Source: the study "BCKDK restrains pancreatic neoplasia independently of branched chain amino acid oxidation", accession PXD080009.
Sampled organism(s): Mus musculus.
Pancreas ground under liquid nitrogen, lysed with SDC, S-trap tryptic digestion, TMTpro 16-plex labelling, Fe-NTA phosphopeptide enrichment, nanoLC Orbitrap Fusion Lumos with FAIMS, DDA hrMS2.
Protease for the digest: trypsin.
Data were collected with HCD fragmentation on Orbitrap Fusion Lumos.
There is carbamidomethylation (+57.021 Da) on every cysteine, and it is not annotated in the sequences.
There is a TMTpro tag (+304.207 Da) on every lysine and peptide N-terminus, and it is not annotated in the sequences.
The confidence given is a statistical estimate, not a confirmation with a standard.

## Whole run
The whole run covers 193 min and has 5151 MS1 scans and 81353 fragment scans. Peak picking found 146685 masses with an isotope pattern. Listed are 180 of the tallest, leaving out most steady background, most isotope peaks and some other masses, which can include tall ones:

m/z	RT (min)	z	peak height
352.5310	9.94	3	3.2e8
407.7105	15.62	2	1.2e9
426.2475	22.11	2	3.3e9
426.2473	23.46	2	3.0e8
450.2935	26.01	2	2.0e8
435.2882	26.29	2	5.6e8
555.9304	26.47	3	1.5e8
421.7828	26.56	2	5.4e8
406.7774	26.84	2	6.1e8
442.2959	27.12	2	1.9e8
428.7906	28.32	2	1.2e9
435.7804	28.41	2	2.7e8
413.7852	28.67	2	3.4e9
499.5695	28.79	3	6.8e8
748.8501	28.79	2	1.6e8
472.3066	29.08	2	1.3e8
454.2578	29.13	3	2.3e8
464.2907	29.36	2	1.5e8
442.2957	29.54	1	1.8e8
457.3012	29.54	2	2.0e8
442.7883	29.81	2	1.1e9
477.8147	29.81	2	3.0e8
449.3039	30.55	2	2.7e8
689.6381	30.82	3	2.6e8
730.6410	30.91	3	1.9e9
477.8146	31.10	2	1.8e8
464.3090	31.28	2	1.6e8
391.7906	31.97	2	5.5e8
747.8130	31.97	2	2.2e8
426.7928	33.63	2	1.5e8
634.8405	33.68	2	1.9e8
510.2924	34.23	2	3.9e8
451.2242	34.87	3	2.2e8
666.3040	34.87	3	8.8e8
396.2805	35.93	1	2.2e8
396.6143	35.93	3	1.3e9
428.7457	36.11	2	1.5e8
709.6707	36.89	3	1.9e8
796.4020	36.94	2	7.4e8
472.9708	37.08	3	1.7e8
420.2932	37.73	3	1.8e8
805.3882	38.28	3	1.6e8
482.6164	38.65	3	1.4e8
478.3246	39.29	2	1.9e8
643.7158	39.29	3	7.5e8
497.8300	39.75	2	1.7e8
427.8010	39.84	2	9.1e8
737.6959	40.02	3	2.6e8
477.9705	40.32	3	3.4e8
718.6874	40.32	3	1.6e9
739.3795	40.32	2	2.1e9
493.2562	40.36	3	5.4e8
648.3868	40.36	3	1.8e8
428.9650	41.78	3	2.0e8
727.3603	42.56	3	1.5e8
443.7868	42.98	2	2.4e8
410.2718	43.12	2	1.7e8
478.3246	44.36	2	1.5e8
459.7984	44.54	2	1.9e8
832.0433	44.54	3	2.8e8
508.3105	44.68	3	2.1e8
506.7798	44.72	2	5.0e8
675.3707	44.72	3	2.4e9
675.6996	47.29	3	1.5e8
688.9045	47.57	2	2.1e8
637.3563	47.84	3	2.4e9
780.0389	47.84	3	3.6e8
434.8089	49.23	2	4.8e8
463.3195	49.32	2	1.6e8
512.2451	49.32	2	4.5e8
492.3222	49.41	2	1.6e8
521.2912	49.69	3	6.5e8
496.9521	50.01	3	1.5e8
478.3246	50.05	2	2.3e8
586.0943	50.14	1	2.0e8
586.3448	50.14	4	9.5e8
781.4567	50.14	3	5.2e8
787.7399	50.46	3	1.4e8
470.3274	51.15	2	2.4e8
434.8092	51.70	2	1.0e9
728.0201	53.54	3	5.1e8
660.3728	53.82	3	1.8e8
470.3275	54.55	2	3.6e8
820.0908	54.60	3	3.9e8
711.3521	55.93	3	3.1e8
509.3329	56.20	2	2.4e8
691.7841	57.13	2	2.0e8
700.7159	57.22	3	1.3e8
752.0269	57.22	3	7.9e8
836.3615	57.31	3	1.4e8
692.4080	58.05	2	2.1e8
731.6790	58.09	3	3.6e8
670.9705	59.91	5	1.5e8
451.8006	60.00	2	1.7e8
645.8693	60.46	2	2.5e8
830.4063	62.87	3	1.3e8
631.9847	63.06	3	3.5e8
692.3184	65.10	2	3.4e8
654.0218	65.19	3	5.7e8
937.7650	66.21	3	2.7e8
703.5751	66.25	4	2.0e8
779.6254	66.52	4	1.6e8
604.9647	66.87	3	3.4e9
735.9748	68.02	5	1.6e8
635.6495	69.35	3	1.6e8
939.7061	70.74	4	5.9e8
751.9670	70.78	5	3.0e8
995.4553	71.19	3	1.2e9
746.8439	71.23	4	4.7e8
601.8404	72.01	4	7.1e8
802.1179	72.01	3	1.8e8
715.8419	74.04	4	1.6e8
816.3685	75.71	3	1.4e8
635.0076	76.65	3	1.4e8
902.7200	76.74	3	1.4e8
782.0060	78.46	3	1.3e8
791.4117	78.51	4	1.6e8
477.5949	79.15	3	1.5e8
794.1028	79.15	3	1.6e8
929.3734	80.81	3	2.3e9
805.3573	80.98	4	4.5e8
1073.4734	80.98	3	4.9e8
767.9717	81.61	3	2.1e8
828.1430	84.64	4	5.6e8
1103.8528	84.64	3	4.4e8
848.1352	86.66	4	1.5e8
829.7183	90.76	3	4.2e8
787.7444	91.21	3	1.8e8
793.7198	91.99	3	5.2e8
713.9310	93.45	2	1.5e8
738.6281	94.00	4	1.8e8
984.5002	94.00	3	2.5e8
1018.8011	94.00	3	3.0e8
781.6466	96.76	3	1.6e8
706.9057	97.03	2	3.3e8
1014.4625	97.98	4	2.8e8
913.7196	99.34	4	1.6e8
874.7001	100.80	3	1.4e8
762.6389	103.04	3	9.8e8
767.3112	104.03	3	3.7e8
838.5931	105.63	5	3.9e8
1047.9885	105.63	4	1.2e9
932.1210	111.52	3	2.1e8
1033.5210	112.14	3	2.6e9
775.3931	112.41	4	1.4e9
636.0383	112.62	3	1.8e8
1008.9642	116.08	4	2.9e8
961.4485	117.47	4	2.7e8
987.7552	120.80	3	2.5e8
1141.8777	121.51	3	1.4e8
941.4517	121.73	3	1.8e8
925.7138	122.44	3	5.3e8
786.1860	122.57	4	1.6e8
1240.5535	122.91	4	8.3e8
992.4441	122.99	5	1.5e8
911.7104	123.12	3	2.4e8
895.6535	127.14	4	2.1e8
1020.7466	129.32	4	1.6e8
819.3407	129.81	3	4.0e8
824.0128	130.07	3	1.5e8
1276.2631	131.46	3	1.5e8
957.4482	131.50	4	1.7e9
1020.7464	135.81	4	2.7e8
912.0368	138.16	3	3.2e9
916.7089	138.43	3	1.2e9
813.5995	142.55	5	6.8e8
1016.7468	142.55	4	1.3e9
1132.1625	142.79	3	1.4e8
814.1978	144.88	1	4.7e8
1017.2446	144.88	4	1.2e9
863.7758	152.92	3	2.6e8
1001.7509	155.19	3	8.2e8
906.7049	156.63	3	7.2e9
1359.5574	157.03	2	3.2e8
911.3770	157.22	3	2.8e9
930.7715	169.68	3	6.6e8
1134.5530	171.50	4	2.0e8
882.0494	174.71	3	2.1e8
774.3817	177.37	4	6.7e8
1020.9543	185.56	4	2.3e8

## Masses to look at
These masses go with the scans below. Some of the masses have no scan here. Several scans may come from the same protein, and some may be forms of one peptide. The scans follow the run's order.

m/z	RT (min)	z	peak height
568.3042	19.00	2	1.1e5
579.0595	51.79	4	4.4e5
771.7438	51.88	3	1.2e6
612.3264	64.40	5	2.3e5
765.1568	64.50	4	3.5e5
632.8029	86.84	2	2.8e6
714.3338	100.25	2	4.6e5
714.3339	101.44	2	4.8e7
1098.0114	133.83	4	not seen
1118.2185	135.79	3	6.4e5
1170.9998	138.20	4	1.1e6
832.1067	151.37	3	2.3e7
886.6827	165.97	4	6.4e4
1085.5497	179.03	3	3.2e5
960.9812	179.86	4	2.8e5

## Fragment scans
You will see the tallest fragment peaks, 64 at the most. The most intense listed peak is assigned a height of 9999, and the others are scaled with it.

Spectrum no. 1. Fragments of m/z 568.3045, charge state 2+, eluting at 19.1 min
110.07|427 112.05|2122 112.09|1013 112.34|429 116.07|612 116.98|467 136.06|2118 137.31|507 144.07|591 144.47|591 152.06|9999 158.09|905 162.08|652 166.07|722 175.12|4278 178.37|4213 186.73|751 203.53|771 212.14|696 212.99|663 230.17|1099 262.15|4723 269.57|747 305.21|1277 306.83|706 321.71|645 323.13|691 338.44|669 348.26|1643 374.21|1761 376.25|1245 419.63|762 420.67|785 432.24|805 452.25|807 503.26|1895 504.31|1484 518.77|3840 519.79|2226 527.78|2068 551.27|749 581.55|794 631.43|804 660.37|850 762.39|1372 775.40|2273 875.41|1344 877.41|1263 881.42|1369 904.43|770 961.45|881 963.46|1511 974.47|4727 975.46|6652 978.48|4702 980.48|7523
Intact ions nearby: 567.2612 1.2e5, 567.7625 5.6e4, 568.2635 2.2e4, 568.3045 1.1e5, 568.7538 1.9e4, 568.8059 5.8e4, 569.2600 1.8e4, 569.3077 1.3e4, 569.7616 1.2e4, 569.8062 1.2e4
Hits:
1. AQEEQAR - 0.60
Fragment assignments:
110.07|427(unknown) 112.05|2122(unknown) 112.09|1013(imm(R-NH3)) 112.34|429(unknown) 116.07|612(unknown) 116.98|467(unknown) 136.06|2118(unknown) 137.31|507(unknown) 144.07|591(unknown) 144.47|591(unknown) 152.06|9999(unknown) 158.09|905(y1-NH3) 162.08|652(unknown) 166.07|722(unknown) 175.12|4278(y1) 178.37|4213(unknown) 186.73|751(unknown) 203.53|771(unknown) 212.14|696(unknown) 212.99|663(unknown) 230.17|1099(unknown) 262.15|4723(unknown) 269.57|747(unknown) 305.21|1277(whole tag) 306.83|706(unknown) 321.71|645(unknown) 323.13|691(unknown) 338.44|669(unknown) 348.26|1643(a1) 374.21|1761(y3) 376.25|1245(b1) 419.63|762(unknown) 420.67|785(unknown) 432.24|805(unknown) 452.25|807(unknown) 503.26|1895(y4) 504.31|1484(b2) 518.77|3840(unknown) 519.79|2226(unknown) 527.78|2068(unknown) 551.27|749(unknown) 581.55|794(unknown) 631.43|804(unknown) 660.37|850(unknown) 762.39|1372(b4) 775.40|2273(unknown) 875.41|1344(unknown) 877.41|1263(unknown) 881.42|1369(unknown) 904.43|770(unknown) 961.45|881(unknown) 963.46|1511(unknown) 974.47|4727(unknown) 975.46|6652(unknown) 978.48|4702(unknown) 980.48|7523(unknown)

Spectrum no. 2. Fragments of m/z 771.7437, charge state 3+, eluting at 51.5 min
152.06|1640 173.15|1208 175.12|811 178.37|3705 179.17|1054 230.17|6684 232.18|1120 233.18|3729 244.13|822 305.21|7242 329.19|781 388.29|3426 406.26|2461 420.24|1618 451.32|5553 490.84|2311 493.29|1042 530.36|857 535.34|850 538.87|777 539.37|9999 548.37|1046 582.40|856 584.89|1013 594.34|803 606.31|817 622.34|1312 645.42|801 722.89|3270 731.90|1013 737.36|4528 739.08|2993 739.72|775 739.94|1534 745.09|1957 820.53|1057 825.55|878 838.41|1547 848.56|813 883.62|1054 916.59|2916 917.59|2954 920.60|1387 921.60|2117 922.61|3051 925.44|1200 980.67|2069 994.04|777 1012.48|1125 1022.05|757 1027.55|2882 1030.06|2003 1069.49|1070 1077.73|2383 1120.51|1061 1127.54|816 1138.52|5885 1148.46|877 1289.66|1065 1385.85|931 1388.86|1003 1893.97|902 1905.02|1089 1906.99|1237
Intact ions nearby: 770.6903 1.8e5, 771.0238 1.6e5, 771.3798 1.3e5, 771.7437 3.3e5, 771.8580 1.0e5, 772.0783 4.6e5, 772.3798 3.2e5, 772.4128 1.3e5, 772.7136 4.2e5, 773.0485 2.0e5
Hits:
1. TSEDTSSGS(+79.97)PPKK - 0.99
Fragment assignments:
152.06|1640(unknown) 173.15|1208(unknown) 175.12|811(unknown) 178.37|3705(unknown) 179.17|1054(unknown) 230.17|6684(unknown) 232.18|1120(unknown) 233.18|3729(unknown) 244.13|822(unknown) 305.21|7242(whole tag) 329.19|781(unknown) 388.29|3426(unknown) 406.26|2461(b1) 420.24|1618(unknown) 451.32|5553(y1) 490.84|2311(y3++) 493.29|1042(b2) 530.36|857(unknown) 535.34|850(unknown) 538.87|777(unknown) 539.37|9999(y4++) 548.37|1046(unknown) 582.40|856(unknown) 584.89|1013(unknown) 594.34|803(a3) 606.31|817(unknown) 622.34|1312(b3) 645.42|801(unknown) 722.89|3270(unknown) 731.90|1013(unknown) 737.36|4528(b4) 739.08|2993(precursor-H3PO4+++) 739.72|775(unknown) 739.94|1534(y9-H3PO4++) 745.09|1957(unknown) 820.53|1057(unknown) 825.55|878(unknown) 838.41|1547(b5) 848.56|813(unknown) 883.62|1054(y2) 916.59|2916(unknown) 917.59|2954(unknown) 920.60|1387(unknown) 921.60|2117(unknown) 922.61|3051(unknown) 925.44|1200(b6) 980.67|2069(y3) 994.04|777(unknown) 1012.48|1125(b7) 1022.05|757(unknown) 1027.55|2882(unknown) 1030.06|2003(unknown) 1069.49|1070(b8) 1077.73|2383(y4) 1120.51|1061(unknown) 1127.54|816(unknown) 1138.52|5885(b9-H3PO4) 1148.46|877(unknown) 1289.66|1065(unknown) 1385.85|931(unknown) 1388.86|1003(unknown) 1893.97|902(unknown) 1905.02|1089(unknown) 1906.99|1237(unknown)

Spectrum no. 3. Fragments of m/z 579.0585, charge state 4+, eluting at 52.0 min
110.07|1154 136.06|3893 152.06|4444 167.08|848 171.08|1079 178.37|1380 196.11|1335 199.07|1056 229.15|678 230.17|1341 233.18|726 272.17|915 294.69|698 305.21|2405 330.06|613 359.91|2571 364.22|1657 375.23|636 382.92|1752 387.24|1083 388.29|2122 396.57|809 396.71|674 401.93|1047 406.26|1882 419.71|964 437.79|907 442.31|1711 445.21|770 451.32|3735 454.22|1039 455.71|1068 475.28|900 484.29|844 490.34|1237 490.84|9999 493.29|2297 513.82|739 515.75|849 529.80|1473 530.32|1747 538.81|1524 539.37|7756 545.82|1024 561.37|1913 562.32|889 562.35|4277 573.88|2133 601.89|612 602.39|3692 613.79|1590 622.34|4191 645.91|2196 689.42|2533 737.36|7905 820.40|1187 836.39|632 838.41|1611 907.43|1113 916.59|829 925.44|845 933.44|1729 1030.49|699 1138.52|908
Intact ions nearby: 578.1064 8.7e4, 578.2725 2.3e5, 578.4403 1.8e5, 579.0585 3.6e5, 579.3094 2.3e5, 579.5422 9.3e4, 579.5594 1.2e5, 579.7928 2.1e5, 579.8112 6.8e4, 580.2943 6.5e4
The same neutral mass as scan 2, at another charge and at about the same time. The peaks in common include that scan's b2, b3, b4, b5, b6, y1, y3++ and y4++.
Hits:
1. TSEDTSSGS(+79.97)PPKK - 0.99
Fragment assignments:
110.07|1154(unknown) 136.06|3893(unknown) 152.06|4444(unknown) 167.08|848(unknown) 171.08|1079(unknown) 178.37|1380(unknown) 196.11|1335(unknown) 199.07|1056(unknown) 229.15|678(unknown) 230.17|1341(unknown) 233.18|726(unknown) 272.17|915(unknown) 294.69|698(unknown) 305.21|2405(whole tag) 330.06|613(unknown) 359.91|2571(y4+++) 364.22|1657(unknown) 375.23|636(unknown) 382.92|1752(unknown) 387.24|1083(unknown) 388.29|2122(unknown) 396.57|809(unknown) 396.71|674(unknown) 401.93|1047(unknown) 406.26|1882(b1) 419.71|964(unknown) 437.79|907(unknown) 442.31|1711(y2++) 445.21|770(unknown) 451.32|3735(y1) 454.22|1039(unknown) 455.71|1068(unknown) 475.28|900(b2-H2O) 484.29|844(unknown) 490.34|1237(unknown) 490.84|9999(y3++) 493.29|2297(b2) 513.82|739(unknown) 515.75|849(unknown) 529.80|1473(unknown) 530.32|1747(unknown) 538.81|1524(unknown) 539.37|7756(y4++) 545.82|1024(unknown) 561.37|1913(unknown) 562.32|889(unknown) 562.35|4277(unknown) 573.88|2133(y5-H3PO4++) 601.89|612(unknown) 602.39|3692(y6-H3PO4++) 613.79|1590(unknown) 622.34|4191(b3) 645.91|2196(y7-H3PO4++) 689.42|2533(y8-H3PO4++) 737.36|7905(b4) 820.40|1187(b5-H2O) 836.39|632(unknown) 838.41|1611(b5) 907.43|1113(b6-H2O) 916.59|829(unknown) 925.44|845(b6) 933.44|1729(unknown) 1030.49|699(unknown) 1138.52|908(b9-H3PO4)

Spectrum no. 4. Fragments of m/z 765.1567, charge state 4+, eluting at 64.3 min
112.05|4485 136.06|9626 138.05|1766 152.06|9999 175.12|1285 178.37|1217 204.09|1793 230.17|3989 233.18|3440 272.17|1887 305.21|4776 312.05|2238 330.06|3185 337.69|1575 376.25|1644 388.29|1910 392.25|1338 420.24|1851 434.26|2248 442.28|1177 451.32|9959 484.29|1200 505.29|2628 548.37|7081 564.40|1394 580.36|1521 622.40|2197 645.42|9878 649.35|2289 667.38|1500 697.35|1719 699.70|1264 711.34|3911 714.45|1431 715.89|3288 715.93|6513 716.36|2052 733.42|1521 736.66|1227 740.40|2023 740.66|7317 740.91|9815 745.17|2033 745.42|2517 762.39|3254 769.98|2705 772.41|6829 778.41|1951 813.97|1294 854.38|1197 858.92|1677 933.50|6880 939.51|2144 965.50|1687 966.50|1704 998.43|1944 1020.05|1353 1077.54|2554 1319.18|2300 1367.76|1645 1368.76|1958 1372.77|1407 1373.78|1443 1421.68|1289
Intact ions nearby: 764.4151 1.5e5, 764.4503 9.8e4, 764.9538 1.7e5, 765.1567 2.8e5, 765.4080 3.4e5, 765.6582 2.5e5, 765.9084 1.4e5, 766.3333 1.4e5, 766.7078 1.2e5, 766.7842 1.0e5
Hits:
1. EAAADTSGREEPPTPKS(+79.97)PPK - 0.90
Fragment assignments:
112.05|4485(unknown) 136.06|9626(unknown) 138.05|1766(unknown) 152.06|9999(unknown) 175.12|1285(unknown) 178.37|1217(unknown) 204.09|1793(unknown) 230.17|3989(unknown) 233.18|3440(unknown) 272.17|1887(unknown) 305.21|4776(whole tag) 312.05|2238(unknown) 330.06|3185(unknown) 337.69|1575(unknown) 376.25|1644(unknown) 388.29|1910(unknown) 392.25|1338(unknown) 420.24|1851(unknown) 434.26|2248(b1) 442.28|1177(unknown) 451.32|9959(y1) 484.29|1200(unknown) 505.29|2628(b2) 548.37|7081(y2) 564.40|1394(unknown) 580.36|1521(unknown) 622.40|2197(y6-H3PO4++) 645.42|9878(y3) 649.35|2289(unknown) 667.38|1500(unknown) 697.35|1719(unknown) 699.70|1264(unknown) 711.34|3911(b11++) 714.45|1431(y4-H3PO4) 715.89|3288(unknown) 715.93|6513(unknown) 716.36|2052(unknown) 733.42|1521(unknown) 736.66|1227(unknown) 740.40|2023(unknown) 740.66|7317(precursor-H3PO4++++) 740.91|9815(precursor-H3PO4++++ 13C) 745.17|2033(unknown) 745.42|2517(unknown) 762.39|3254(b5) 769.98|2705(y9-H3PO4++) 772.41|6829(unknown) 778.41|1951(unknown) 813.97|1294(unknown) 854.38|1197(unknown) 858.92|1677(b14++) 933.50|6880(unknown) 939.51|2144(y11-NH3++) 965.50|1687(unknown) 966.50|1704(unknown) 998.43|1944(unknown) 1020.05|1353(unknown) 1077.54|2554(unknown) 1319.18|2300(unknown) 1367.76|1645(unknown) 1368.76|1958(unknown) 1372.77|1407(unknown) 1373.78|1443(unknown) 1421.68|1289(b11)

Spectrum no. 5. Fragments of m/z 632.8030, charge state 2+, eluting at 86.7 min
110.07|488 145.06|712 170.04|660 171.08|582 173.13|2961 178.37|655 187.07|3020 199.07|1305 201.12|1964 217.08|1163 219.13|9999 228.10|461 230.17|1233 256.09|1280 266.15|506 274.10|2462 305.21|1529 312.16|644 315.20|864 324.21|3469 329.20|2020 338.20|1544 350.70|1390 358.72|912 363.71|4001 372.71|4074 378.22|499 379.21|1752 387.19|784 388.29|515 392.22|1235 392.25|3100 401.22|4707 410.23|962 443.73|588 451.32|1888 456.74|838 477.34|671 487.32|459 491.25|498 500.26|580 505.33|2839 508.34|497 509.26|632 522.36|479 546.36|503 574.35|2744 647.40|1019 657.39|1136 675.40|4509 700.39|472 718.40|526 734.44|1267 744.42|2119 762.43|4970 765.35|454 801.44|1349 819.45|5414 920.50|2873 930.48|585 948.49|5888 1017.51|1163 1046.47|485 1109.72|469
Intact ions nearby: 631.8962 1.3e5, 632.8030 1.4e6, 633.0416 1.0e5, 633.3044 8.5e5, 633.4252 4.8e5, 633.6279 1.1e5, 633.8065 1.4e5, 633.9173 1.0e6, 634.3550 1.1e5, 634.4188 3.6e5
Hits:
1. SLS(+79.97)TSGESL - 0.85
2. SLST(+79.97)SGESL - 0.10
3. SLSTS(+79.97)GESL - 0.05
The doubt is over which residue is modified.
Fragment assignments, taking the likeliest candidate:
110.07|488(unknown) 145.06|712(unknown) 170.04|660(unknown) 171.08|582(unknown) 173.13|2961(unknown) 178.37|655(unknown) 187.07|3020(unknown) 199.07|1305(unknown) 201.12|1964(y2-H2O) 217.08|1163(unknown) 219.13|9999(y2) 228.10|461(unknown) 230.17|1233(unknown) 256.09|1280(internal SGE-H2O) 266.15|506(unknown) 274.10|2462(internal SGE) 305.21|1529(whole tag) 312.16|644(unknown) 315.20|864(unknown) 324.21|3469(unknown) 329.20|2020(unknown) 338.20|1544(unknown) 350.70|1390(unknown) 358.72|912(unknown) 363.71|4001(unknown) 372.71|4074(unknown) 378.22|499(unknown) 379.21|1752(unknown) 387.19|784(y4-H2O) 388.29|515(unknown) 392.22|1235(unknown) 392.25|3100(b1) 401.22|4707(unknown) 410.23|962(unknown) 443.73|588(unknown) 451.32|1888(unknown) 456.74|838(unknown) 477.34|671(a2) 487.32|459(b2-H2O) 491.25|498(unknown) 500.26|580(unknown) 505.33|2839(b2) 508.34|497(unknown) 509.26|632(unknown) 522.36|479(unknown) 546.36|503(unknown) 574.35|2744(b3-H3PO4) 647.40|1019(unknown) 657.39|1136(unknown) 675.40|4509(b4-H3PO4) 700.39|472(unknown) 718.40|526(unknown) 734.44|1267(unknown) 744.42|2119(unknown) 762.43|4970(b5-H3PO4) 765.35|454(unknown) 801.44|1349(unknown) 819.45|5414(b6-H3PO4) 920.50|2873(unknown) 930.48|585(unknown) 948.49|5888(b7-H3PO4) 1017.51|1163(unknown) 1046.47|485(b7) 1109.72|469(unknown)

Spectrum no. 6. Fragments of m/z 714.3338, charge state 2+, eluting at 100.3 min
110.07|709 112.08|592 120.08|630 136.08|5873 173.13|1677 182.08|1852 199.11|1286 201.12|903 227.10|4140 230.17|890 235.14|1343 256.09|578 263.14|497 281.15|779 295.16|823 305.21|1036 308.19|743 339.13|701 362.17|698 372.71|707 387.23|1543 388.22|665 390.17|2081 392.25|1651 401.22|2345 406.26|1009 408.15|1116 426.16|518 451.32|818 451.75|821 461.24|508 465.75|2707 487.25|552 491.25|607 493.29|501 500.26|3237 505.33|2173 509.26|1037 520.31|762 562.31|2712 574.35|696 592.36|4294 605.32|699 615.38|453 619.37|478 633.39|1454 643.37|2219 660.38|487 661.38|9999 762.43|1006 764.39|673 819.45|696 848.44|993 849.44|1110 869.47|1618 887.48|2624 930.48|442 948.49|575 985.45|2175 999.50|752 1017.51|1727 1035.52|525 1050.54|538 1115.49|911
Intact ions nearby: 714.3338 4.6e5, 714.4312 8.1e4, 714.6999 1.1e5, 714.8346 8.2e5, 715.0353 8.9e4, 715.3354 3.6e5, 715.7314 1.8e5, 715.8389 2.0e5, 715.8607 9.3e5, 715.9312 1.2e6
Hits:
1. SLSTS(+79.97)GESLY - 0.60
2. SLST(+79.97)SGESLY - 0.30
The doubt is over which residue is modified.
Fragment assignments, taking the likeliest candidate:
110.07|709(unknown) 112.08|592(unknown) 120.08|630(unknown) 136.08|5873(imm(Y)) 173.13|1677(unknown) 182.08|1852(y1) 199.11|1286(unknown) 201.12|903(unknown) 227.10|4140(unknown) 230.17|890(unknown) 235.14|1343(unknown) 256.09|578(unknown) 263.14|497(unknown) 281.15|779(unknown) 295.16|823(y2) 305.21|1036(whole tag) 308.19|743(unknown) 339.13|701(unknown) 362.17|698(unknown) 372.71|707(unknown) 387.23|1543(unknown) 388.22|665(unknown) 390.17|2081(unknown) 392.25|1651(b1) 401.22|2345(unknown) 406.26|1009(unknown) 408.15|1116(unknown) 426.16|518(unknown) 451.32|818(unknown) 451.75|821(unknown) 461.24|508(unknown) 465.75|2707(unknown) 487.25|552(unknown) 491.25|607(unknown) 493.29|501(unknown) 500.26|3237(unknown) 505.33|2173(b2) 509.26|1037(unknown) 520.31|762(unknown) 562.31|2712(unknown) 574.35|696(b3-H2O) 592.36|4294(b3) 605.32|699(unknown) 615.38|453(unknown) 619.37|478(unknown) 633.39|1454(unknown) 643.37|2219(unknown) 660.38|487(unknown) 661.38|9999(unknown) 762.43|1006(b5-H3PO4) 764.39|673(unknown) 819.45|696(b6-H3PO4) 848.44|993(unknown) 849.44|1110(unknown) 869.47|1618(unknown) 887.48|2624(unknown) 930.48|442(unknown) 948.49|575(b7-H3PO4) 985.45|2175(unknown) 999.50|752(unknown) 1017.51|1727(unknown) 1035.52|525(b8-H3PO4) 1050.54|538(unknown) 1115.49|911(b8-H2O)

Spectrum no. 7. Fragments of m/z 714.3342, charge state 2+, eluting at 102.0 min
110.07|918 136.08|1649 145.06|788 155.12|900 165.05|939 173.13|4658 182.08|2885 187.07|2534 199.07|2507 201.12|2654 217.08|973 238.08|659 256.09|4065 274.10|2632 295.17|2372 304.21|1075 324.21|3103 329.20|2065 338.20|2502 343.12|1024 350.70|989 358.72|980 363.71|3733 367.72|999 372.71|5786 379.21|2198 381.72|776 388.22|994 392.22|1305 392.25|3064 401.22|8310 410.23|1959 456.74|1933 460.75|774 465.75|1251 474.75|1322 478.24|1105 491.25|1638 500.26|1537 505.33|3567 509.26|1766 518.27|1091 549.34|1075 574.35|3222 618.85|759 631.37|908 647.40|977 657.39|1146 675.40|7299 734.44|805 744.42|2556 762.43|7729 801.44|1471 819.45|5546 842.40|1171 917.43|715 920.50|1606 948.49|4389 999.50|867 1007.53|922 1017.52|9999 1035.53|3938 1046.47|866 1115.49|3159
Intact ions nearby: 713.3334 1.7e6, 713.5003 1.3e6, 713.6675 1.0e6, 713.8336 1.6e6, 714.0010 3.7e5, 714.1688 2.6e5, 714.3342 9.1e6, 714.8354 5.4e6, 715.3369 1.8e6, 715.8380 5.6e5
Against scan 5, this peptide measures about 163.06 Da heavier. The peaks in common include scan 5's b1, b2 and b7.
Hits:
1. SLS(+79.97)TSGESLY - 0.95
2. SLST(+79.97)SGESLY - 0.05
The doubt is over which residue is modified.
Fragment assignments, taking the likeliest candidate:
110.07|918(unknown) 136.08|1649(imm(Y)) 145.06|788(unknown) 155.12|900(unknown) 165.05|939(unknown) 173.13|4658(unknown) 182.08|2885(y1) 187.07|2534(unknown) 199.07|2507(unknown) 201.12|2654(unknown) 217.08|973(unknown) 238.08|659(unknown) 256.09|4065(internal SGE-H2O) 274.10|2632(internal SGE) 295.17|2372(y2) 304.21|1075(unknown) 324.21|3103(unknown) 329.20|2065(unknown) 338.20|2502(unknown) 343.12|1024(unknown) 350.70|989(unknown) 358.72|980(unknown) 363.71|3733(unknown) 367.72|999(unknown) 372.71|5786(unknown) 379.21|2198(unknown) 381.72|776(unknown) 388.22|994(unknown) 392.22|1305(unknown) 392.25|3064(b1) 401.22|8310(unknown) 410.23|1959(unknown) 456.74|1933(unknown) 460.75|774(unknown) 465.75|1251(unknown) 474.75|1322(unknown) 478.24|1105(unknown) 491.25|1638(unknown) 500.26|1537(unknown) 505.33|3567(b2) 509.26|1766(unknown) 518.27|1091(unknown) 549.34|1075(unknown) 574.35|3222(b3-H3PO4) 618.85|759(unknown) 631.37|908(unknown) 647.40|977(unknown) 657.39|1146(unknown) 675.40|7299(b4-H3PO4) 734.44|805(unknown) 744.42|2556(unknown) 762.43|7729(b5-H3PO4) 801.44|1471(unknown) 819.45|5546(b6-H3PO4) 842.40|1171(b5-H2O) 917.43|715(b6) 920.50|1606(unknown) 948.49|4389(b7-H3PO4) 999.50|867(unknown) 1007.53|922(unknown) 1017.52|9999(unknown) 1035.53|3938(b8-H3PO4) 1046.47|866(b7) 1115.49|3159(b8-H2O)

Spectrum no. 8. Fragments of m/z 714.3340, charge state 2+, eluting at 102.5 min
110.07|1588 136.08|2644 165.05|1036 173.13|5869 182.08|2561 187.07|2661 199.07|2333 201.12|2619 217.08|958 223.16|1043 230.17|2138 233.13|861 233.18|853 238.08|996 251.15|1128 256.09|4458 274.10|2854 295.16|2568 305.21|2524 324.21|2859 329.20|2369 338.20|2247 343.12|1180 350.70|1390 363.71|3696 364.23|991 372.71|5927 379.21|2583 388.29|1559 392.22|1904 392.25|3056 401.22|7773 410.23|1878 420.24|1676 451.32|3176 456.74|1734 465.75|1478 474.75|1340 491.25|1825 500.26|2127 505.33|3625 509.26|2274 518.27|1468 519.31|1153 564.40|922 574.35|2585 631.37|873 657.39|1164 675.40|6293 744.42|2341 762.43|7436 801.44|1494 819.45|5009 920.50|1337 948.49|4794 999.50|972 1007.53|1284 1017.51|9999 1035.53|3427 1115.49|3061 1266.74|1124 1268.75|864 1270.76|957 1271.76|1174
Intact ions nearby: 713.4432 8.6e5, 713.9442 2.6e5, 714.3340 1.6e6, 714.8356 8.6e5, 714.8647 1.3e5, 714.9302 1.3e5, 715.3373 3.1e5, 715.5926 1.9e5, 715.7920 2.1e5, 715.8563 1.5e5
Same precursor as scan 7. Shared peaks include that scan's b1, b2, y1 and y2.
Hits:
1. SLS(+79.97)TSGESLY - 0.90
2. SLST(+79.97)SGESLY - 0.10
The doubt is over which residue is modified.
Fragment assignments, taking the likeliest candidate:
110.07|1588(unknown) 136.08|2644(imm(Y)) 165.05|1036(unknown) 173.13|5869(unknown) 182.08|2561(y1) 187.07|2661(unknown) 199.07|2333(unknown) 201.12|2619(unknown) 217.08|958(unknown) 223.16|1043(unknown) 230.17|2138(unknown) 233.13|861(unknown) 233.18|853(unknown) 238.08|996(unknown) 251.15|1128(unknown) 256.09|4458(internal SGE-H2O) 274.10|2854(internal SGE) 295.16|2568(y2) 305.21|2524(whole tag) 324.21|2859(unknown) 329.20|2369(unknown) 338.20|2247(unknown) 343.12|1180(unknown) 350.70|1390(unknown) 363.71|3696(unknown) 364.23|991(unknown) 372.71|5927(unknown) 379.21|2583(unknown) 388.29|1559(unknown) 392.22|1904(unknown) 392.25|3056(b1) 401.22|7773(unknown) 410.23|1878(unknown) 420.24|1676(unknown) 451.32|3176(unknown) 456.74|1734(unknown) 465.75|1478(unknown) 474.75|1340(unknown) 491.25|1825(unknown) 500.26|2127(unknown) 505.33|3625(b2) 509.26|2274(unknown) 518.27|1468(unknown) 519.31|1153(unknown) 564.40|922(unknown) 574.35|2585(b3-H3PO4) 631.37|873(unknown) 657.39|1164(unknown) 675.40|6293(b4-H3PO4) 744.42|2341(unknown) 762.43|7436(b5-H3PO4) 801.44|1494(unknown) 819.45|5009(b6-H3PO4) 920.50|1337(unknown) 948.49|4794(b7-H3PO4) 999.50|972(unknown) 1007.53|1284(unknown) 1017.51|9999(unknown) 1035.53|3427(b8-H3PO4) 1115.49|3061(b8-H2O) 1266.74|1124(unknown) 1268.75|864(unknown) 1270.76|957(unknown) 1271.76|1174(unknown)

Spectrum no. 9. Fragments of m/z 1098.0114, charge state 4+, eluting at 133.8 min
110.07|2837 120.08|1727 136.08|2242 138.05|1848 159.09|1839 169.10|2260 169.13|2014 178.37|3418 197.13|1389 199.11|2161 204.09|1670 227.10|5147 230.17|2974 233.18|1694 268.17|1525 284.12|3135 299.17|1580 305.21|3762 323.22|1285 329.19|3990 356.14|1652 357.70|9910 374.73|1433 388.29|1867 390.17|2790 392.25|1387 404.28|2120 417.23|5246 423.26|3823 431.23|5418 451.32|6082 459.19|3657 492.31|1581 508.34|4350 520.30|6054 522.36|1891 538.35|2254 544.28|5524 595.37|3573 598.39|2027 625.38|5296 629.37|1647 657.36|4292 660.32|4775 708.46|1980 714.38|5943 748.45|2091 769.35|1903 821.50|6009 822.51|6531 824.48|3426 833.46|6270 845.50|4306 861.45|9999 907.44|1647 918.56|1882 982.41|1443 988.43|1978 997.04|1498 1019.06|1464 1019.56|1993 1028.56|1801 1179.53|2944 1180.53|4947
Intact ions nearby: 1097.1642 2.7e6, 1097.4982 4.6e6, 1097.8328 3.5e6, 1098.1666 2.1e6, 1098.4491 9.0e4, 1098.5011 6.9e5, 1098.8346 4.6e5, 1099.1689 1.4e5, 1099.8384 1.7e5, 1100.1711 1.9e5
Hits: not identified

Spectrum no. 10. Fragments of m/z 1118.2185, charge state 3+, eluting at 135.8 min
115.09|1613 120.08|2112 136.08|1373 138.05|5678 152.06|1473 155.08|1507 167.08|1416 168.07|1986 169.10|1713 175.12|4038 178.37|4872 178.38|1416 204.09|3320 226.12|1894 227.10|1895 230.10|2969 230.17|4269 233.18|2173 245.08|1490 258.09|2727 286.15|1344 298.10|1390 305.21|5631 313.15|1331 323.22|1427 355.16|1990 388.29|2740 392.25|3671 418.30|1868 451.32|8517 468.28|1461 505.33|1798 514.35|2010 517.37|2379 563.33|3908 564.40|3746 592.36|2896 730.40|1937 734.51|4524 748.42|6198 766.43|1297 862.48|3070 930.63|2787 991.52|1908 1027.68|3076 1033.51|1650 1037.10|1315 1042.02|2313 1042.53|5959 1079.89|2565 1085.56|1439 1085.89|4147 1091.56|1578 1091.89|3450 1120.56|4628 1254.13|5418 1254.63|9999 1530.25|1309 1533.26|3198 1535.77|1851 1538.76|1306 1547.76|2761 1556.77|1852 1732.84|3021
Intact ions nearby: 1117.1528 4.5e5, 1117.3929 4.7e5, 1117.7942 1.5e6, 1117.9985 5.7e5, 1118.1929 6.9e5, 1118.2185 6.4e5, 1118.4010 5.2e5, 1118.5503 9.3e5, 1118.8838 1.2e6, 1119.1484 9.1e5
Hits:
1. SLSSS(+79.97)PQAQPPRPAELSDEEVAELFQR - 0.75
2. SLSS(+79.97)SPQAQPPRPAELSDEEVAELFQR - 0.10
The doubt is over which residue is modified.
Fragment assignments, taking the likeliest candidate:
115.09|1613(unknown) 120.08|2112(imm(F)) 136.08|1373(unknown) 138.05|5678(unknown) 152.06|1473(unknown) 155.08|1507(unknown) 167.08|1416(unknown) 168.07|1986(unknown) 169.10|1713(unknown) 175.12|4038(y1) 178.37|4872(unknown) 178.38|1416(unknown) 204.09|3320(unknown) 226.12|1894(unknown) 227.10|1895(unknown) 230.10|2969(unknown) 230.17|4269(unknown) 233.18|2173(unknown) 245.08|1490(unknown) 258.09|2727(unknown) 286.15|1344(y2-NH3) 298.10|1390(unknown) 305.21|5631(whole tag) 313.15|1331(unknown) 323.22|1427(unknown) 355.16|1990(unknown) 388.29|2740(unknown) 392.25|3671(b1) 418.30|1868(unknown) 451.32|8517(unknown) 468.28|1461(unknown) 505.33|1798(b2) 514.35|2010(unknown) 517.37|2379(unknown) 563.33|3908(y4) 564.40|3746(unknown) 592.36|2896(b3) 730.40|1937(unknown) 734.51|4524(unknown) 748.42|6198(b5-H3PO4) 766.43|1297(unknown) 862.48|3070(y7) 930.63|2787(unknown) 991.52|1908(y8) 1027.68|3076(unknown) 1033.51|1650(y18-NH3++) 1037.10|1315(unknown) 1042.02|2313(y18++) 1042.53|5959(unknown) 1079.89|2565(unknown) 1085.56|1439(precursor-H3PO4+++) 1085.89|4147(precursor-H3PO4+++ 13C) 1091.56|1578(unknown) 1091.89|3450(unknown) 1120.56|4628(y9) 1254.13|5418(y22++) 1254.63|9999(y22++ 13C) 1530.25|1309(unknown) 1533.26|3198(unknown) 1535.77|1851(unknown) 1538.76|1306(unknown) 1547.76|2761(unknown) 1556.77|1852(unknown) 1732.84|3021(y15)

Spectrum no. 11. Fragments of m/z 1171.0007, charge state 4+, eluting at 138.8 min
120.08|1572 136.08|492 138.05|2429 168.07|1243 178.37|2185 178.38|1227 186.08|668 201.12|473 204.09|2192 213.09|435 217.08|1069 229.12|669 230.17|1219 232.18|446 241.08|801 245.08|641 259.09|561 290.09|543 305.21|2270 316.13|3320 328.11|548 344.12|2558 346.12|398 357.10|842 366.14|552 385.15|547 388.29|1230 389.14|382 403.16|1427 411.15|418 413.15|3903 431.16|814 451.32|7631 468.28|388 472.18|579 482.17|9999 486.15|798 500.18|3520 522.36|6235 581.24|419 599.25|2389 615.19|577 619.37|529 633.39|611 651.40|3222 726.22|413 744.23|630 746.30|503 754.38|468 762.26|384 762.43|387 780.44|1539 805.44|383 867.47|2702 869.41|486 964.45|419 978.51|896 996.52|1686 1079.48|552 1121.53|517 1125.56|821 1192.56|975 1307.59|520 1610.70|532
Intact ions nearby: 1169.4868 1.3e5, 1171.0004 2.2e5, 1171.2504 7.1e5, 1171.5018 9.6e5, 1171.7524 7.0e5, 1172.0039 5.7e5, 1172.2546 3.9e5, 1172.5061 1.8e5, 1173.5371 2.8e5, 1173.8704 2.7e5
Hits: no confident match

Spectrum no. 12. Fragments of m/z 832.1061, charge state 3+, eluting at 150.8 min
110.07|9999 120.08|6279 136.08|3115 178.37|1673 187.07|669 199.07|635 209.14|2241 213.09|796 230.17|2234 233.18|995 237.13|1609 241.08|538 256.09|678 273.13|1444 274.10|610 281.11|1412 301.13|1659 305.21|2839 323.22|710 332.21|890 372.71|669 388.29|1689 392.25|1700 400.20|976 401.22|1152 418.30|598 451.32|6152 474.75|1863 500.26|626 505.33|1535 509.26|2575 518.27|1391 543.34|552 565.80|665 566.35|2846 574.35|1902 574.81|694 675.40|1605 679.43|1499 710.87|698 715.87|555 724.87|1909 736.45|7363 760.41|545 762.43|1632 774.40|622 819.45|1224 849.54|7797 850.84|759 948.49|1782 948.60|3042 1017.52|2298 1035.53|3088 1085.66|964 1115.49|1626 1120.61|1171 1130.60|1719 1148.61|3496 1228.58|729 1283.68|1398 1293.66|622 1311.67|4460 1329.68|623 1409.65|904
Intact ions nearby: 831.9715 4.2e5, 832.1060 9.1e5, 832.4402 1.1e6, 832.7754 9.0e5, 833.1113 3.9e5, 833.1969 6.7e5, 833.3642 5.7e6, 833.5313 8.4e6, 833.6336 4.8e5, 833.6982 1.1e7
Hits:
1. SLS(+79.97)TSGESLYHVLGLDK - 0.70
2. SLSTS(+79.97)GESLYHVLGLDK - 0.20
3. SLST(+79.97)SGESLYHVLGLDK - 0.10
The doubt is over which residue is modified.
Fragment assignments, taking the likeliest candidate:
110.07|9999(imm(H)) 120.08|6279(unknown) 136.08|3115(imm(Y)) 178.37|1673(unknown) 187.07|669(internal GE) 199.07|635(unknown) 209.14|2241(internal HV-CO) 213.09|796(unknown) 230.17|2234(unknown) 233.18|995(unknown) 237.13|1609(internal HV) 241.08|538(unknown) 256.09|678(internal SGE-H2O) 273.13|1444(internal YH-CO) 274.10|610(internal SGE) 281.11|1412(unknown) 301.13|1659(internal YH) 305.21|2839(whole tag) 323.22|710(unknown) 332.21|890(unknown) 372.71|669(unknown) 388.29|1689(unknown) 392.25|1700(b1) 400.20|976(internal YHV) 401.22|1152(unknown) 418.30|598(unknown) 451.32|6152(y1) 474.75|1863(unknown) 500.26|626(unknown) 505.33|1535(b2) 509.26|2575(unknown) 518.27|1391(unknown) 543.34|552(y7++) 565.80|665(unknown) 566.35|2846(y2) 574.35|1902(b3-H3PO4) 574.81|694(unknown) 675.40|1605(b4-H3PO4) 679.43|1499(y3) 710.87|698(unknown) 715.87|555(unknown) 724.87|1909(b11-H3PO4++) 736.45|7363(y4) 760.41|545(unknown) 762.43|1632(b5-H3PO4) 774.40|622(b12-H3PO4++) 819.45|1224(b6-H3PO4) 849.54|7797(y5) 850.84|759(unknown) 948.49|1782(b7-H3PO4) 948.60|3042(y6) 1017.52|2298(unknown) 1035.53|3088(b8-H3PO4) 1085.66|964(y7) 1115.49|1626(b8-H2O) 1120.61|1171(unknown) 1130.60|1719(unknown) 1148.61|3496(b9-H3PO4) 1228.58|729(b9-H2O) 1283.68|1398(unknown) 1293.66|622(unknown) 1311.67|4460(b10-H3PO4) 1329.68|623(unknown) 1409.65|904(b10)

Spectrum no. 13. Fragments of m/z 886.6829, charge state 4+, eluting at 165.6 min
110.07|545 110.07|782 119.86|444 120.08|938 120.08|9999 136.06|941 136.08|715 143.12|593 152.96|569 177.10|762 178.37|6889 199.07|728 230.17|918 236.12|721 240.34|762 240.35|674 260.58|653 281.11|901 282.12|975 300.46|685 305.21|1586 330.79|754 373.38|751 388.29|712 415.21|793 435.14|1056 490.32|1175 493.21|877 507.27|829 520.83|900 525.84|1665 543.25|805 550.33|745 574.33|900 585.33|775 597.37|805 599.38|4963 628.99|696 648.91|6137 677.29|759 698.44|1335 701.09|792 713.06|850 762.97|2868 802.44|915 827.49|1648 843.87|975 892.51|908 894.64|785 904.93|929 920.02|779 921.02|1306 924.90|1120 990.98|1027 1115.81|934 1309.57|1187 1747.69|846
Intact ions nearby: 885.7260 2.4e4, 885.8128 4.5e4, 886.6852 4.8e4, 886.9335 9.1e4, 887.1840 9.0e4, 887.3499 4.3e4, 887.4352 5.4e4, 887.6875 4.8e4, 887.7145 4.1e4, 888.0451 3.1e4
Hits:
1. LKEAFVVEEEGVSETMTEEQSHS(+79.97)FL - 0.35
2. LKEAFVVEEEGVSETMTEEQS(+79.97)HSFL - 0.30
3. LKEAFVVEEEGVS(+79.97)ETMTEEQSHSFL - 0.20
The doubt is over which residue is modified.
Fragment assignments, taking the likeliest candidate:
110.07|545(unknown) 110.07|782(imm(H)) 119.86|444(unknown) 120.08|938(unknown) 120.08|9999(imm(F)) 136.06|941(unknown) 136.08|715(unknown) 143.12|593(unknown) 152.96|569(unknown) 177.10|762(unknown) 178.37|6889(unknown) 199.07|728(unknown) 230.17|918(unknown) 236.12|721(unknown) 240.34|762(unknown) 240.35|674(unknown) 260.58|653(unknown) 281.11|901(unknown) 282.12|975(unknown) 300.46|685(unknown) 305.21|1586(whole tag) 330.79|754(unknown) 373.38|751(unknown) 388.29|712(unknown) 415.21|793(unknown) 435.14|1056(unknown) 490.32|1175(b3++) 493.21|877(unknown) 507.27|829(unknown) 520.83|900(unknown) 525.84|1665(b4++) 543.25|805(unknown) 550.33|745(unknown) 574.33|900(unknown) 585.33|775(unknown) 597.37|805(unknown) 599.38|4963(b5++) 628.99|696(unknown) 648.91|6137(b6++) 677.29|759(unknown) 698.44|1335(b7++) 701.09|792(unknown) 713.06|850(unknown) 762.97|2868(b8++) 802.44|915(unknown) 827.49|1648(b9++) 843.87|975(unknown) 892.51|908(unknown) 894.64|785(unknown) 904.93|929(unknown) 920.02|779(unknown) 921.02|1306(unknown) 924.90|1120(unknown) 990.98|1027(unknown) 1115.81|934(unknown) 1309.57|1187(unknown) 1747.69|846(unknown)

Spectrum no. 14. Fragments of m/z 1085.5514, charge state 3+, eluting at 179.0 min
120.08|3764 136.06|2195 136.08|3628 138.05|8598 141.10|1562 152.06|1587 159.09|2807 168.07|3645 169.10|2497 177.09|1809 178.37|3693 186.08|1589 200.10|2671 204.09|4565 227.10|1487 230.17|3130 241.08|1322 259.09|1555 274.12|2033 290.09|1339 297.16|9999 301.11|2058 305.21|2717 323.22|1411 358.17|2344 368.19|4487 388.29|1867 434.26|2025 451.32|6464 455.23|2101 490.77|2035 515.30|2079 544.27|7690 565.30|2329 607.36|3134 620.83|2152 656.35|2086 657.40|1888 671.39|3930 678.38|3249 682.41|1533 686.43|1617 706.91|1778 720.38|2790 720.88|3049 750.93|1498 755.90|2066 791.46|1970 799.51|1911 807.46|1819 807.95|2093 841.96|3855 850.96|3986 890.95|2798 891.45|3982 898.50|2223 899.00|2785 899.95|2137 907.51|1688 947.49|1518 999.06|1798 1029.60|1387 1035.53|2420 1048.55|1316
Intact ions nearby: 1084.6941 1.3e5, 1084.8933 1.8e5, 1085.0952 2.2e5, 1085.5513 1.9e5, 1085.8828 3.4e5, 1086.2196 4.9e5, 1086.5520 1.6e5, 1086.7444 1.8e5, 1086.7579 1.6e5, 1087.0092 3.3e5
Hits:
1. GRVS(+79.97)ITELAQASNSLISWGQDLPAQASA - 0.75
2. GRVSIT(+79.97)ELAQASNSLISWGQDLPAQASA - 0.15
The doubt is over which residue is modified.
Fragment assignments, taking the likeliest candidate:
120.08|3764(unknown) 136.06|2195(unknown) 136.08|3628(unknown) 138.05|8598(unknown) 141.10|1562(unknown) 152.06|1587(unknown) 159.09|2807(imm(W)) 168.07|3645(unknown) 169.10|2497(unknown) 177.09|1809(y2) 178.37|3693(unknown) 186.08|1589(unknown) 200.10|2671(unknown) 204.09|4565(unknown) 227.10|1487(unknown) 230.17|3130(unknown) 241.08|1322(unknown) 259.09|1555(unknown) 274.12|2033(unknown) 290.09|1339(unknown) 297.16|9999(internal PAQ) 301.11|2058(internal GQD) 305.21|2717(whole tag) 323.22|1411(unknown) 358.17|2344(y4-H2O) 368.19|4487(internal PAQA) 388.29|1867(unknown) 434.26|2025(unknown) 451.32|6464(unknown) 455.23|2101(internal PAQAS) 490.77|2035(b6-H2O++) 515.30|2079(b7-H3PO4++) 544.27|7690(y6) 565.30|2329(unknown) 607.36|3134(b9-H3PO4++) 620.83|2152(b8++) 656.35|2086(b9++) 657.40|1888(unknown) 671.39|3930(b10-H3PO4++) 678.38|3249(unknown) 682.41|1533(unknown) 686.43|1617(b4-H3PO4) 706.91|1778(b11-H3PO4++) 720.38|2790(b10++) 720.88|3049(b10++ 13C) 750.93|1498(unknown) 755.90|2066(b11++) 791.46|1970(unknown) 799.51|1911(b5-H3PO4) 807.46|1819(unknown) 807.95|2093(unknown) 841.96|3855(unknown) 850.96|3986(b14-H3PO4++) 890.95|2798(b14-H2O++) 891.45|3982(b14-H2O++ 13C) 898.50|2223(unknown) 899.00|2785(unknown) 899.95|2137(b14++) 907.51|1688(b15-H3PO4++) 947.49|1518(b15-H2O++) 999.06|1798(unknown) 1029.60|1387(b7-H3PO4) 1035.53|2420(unknown) 1048.55|1316(unknown)

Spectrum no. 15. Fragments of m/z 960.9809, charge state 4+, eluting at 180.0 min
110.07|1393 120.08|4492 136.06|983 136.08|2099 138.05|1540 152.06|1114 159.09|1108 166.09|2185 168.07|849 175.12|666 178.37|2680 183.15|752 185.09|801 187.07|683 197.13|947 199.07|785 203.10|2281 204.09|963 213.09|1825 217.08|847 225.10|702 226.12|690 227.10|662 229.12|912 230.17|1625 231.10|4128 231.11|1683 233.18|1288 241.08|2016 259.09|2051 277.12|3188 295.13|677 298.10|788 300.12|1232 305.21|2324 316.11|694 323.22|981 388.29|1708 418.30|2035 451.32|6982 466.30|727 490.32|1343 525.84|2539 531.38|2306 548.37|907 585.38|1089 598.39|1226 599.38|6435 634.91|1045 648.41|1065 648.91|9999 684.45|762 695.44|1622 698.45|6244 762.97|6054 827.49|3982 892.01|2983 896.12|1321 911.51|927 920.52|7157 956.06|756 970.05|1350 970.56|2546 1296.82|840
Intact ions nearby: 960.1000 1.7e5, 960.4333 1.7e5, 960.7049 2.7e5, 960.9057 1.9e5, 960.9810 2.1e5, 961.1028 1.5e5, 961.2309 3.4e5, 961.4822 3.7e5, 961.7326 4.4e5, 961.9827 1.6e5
Hits:
1. LKEAFVVEEEGVSETMTEEQSHSFLTEF - 0.90
Fragment assignments:
110.07|1393(imm(H)) 120.08|4492(imm(F)) 136.06|983(unknown) 136.08|2099(unknown) 138.05|1540(unknown) 152.06|1114(unknown) 159.09|1108(unknown) 166.09|2185(y1) 168.07|849(unknown) 175.12|666(unknown) 178.37|2680(unknown) 183.15|752(unknown) 185.09|801(unknown) 187.07|683(internal EG) 197.13|947(unknown) 199.07|785(internal SE-H2O) 203.10|2281(internal ET-CO) 204.09|963(unknown) 213.09|1825(internal ET-H2O) 217.08|847(internal SE) 225.10|702(internal SH) 226.12|690(unknown) 227.10|662(unknown) 229.12|912(internal VE) 230.17|1625(unknown) 231.10|4128(internal ET) 231.11|1683(unknown) 233.18|1288(unknown) 241.08|2016(internal EE-H2O) 259.09|2051(internal EE) 277.12|3188(y2-H2O) 295.13|677(y2) 298.10|788(internal EEG-H2O) 300.12|1232(unknown) 305.21|2324(whole tag) 316.11|694(internal EEG) 323.22|981(unknown) 388.29|1708(unknown) 418.30|2035(b1) 451.32|6982(unknown) 466.30|727(unknown) 490.32|1343(b3++) 525.84|2539(b4++) 531.38|2306(unknown) 548.37|907(unknown) 585.38|1089(unknown) 598.39|1226(unknown) 599.38|6435(b5++) 634.91|1045(unknown) 648.41|1065(unknown) 648.91|9999(b6++) 684.45|762(unknown) 695.44|1622(unknown) 698.45|6244(b7++) 762.97|6054(b8++) 827.49|3982(b9++) 892.01|2983(b10++) 896.12|1321(unknown) 911.51|927(b11-H2O++) 920.52|7157(b11++) 956.06|756(unknown) 970.05|1350(b12++) 970.56|2546(b12++ 13C) 1296.82|840(b6)

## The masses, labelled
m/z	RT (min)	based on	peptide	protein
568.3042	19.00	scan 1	AQEEQAR (uncertain)	Ddrgk1, if the peptide is right
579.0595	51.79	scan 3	TSEDTSSGS(+79.97)PPKK	Api5
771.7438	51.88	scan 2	TSEDTSSGS(+79.97)PPKK	Api5
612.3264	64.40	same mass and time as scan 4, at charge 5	EAAADTSGREEPPTPKS(+79.97)PPK	Fmnl1
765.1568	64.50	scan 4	EAAADTSGREEPPTPKS(+79.97)PPK	Fmnl1
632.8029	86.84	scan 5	SLS(+79.97)TSGESL (site uncertain)	Dnajc5
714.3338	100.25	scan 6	SLSTS(+79.97)GESLY (site uncertain)	Dnajc5
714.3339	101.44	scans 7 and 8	SLS(+79.97)TSGESLY (site uncertain)	Dnajc5
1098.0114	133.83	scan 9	unknown	-
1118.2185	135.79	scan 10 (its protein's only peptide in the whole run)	SLSSS(+79.97)PQAQPPRPAELSDEEVAELFQR (site uncertain)	Gripap1 (rests on one peptide)
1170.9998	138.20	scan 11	unknown	-
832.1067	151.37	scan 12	SLS(+79.97)TSGESLYHVLGLDK (site uncertain)	Dnajc5
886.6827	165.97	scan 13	LKEAFVVEEEGVSETMTEEQSHS(+79.97)FL (site uncertain)	Ddrgk1
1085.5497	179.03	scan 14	GRVS(+79.97)ITELAQASNSLISWGQDLPAQASA (site uncertain)	Ddrgk1
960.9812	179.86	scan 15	LKEAFVVEEEGVSETMTEEQSHSFLTEF	Ddrgk1

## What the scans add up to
- Scans 5, 6, 7, 8 and 12: 3 peptides of DnaJ homolog subfamily C member 5 (Dnajc5, P60904). These scans cover residues 8-24 of its 198 residues.
- Scans 13, 14 and 15: 3 peptides of DDRGK domain-containing protein 1 (Ddrgk1, Q80WW9). These scans cover residues 193-220 and 288-315 of its 315 residues. Scan 1 may belong here too.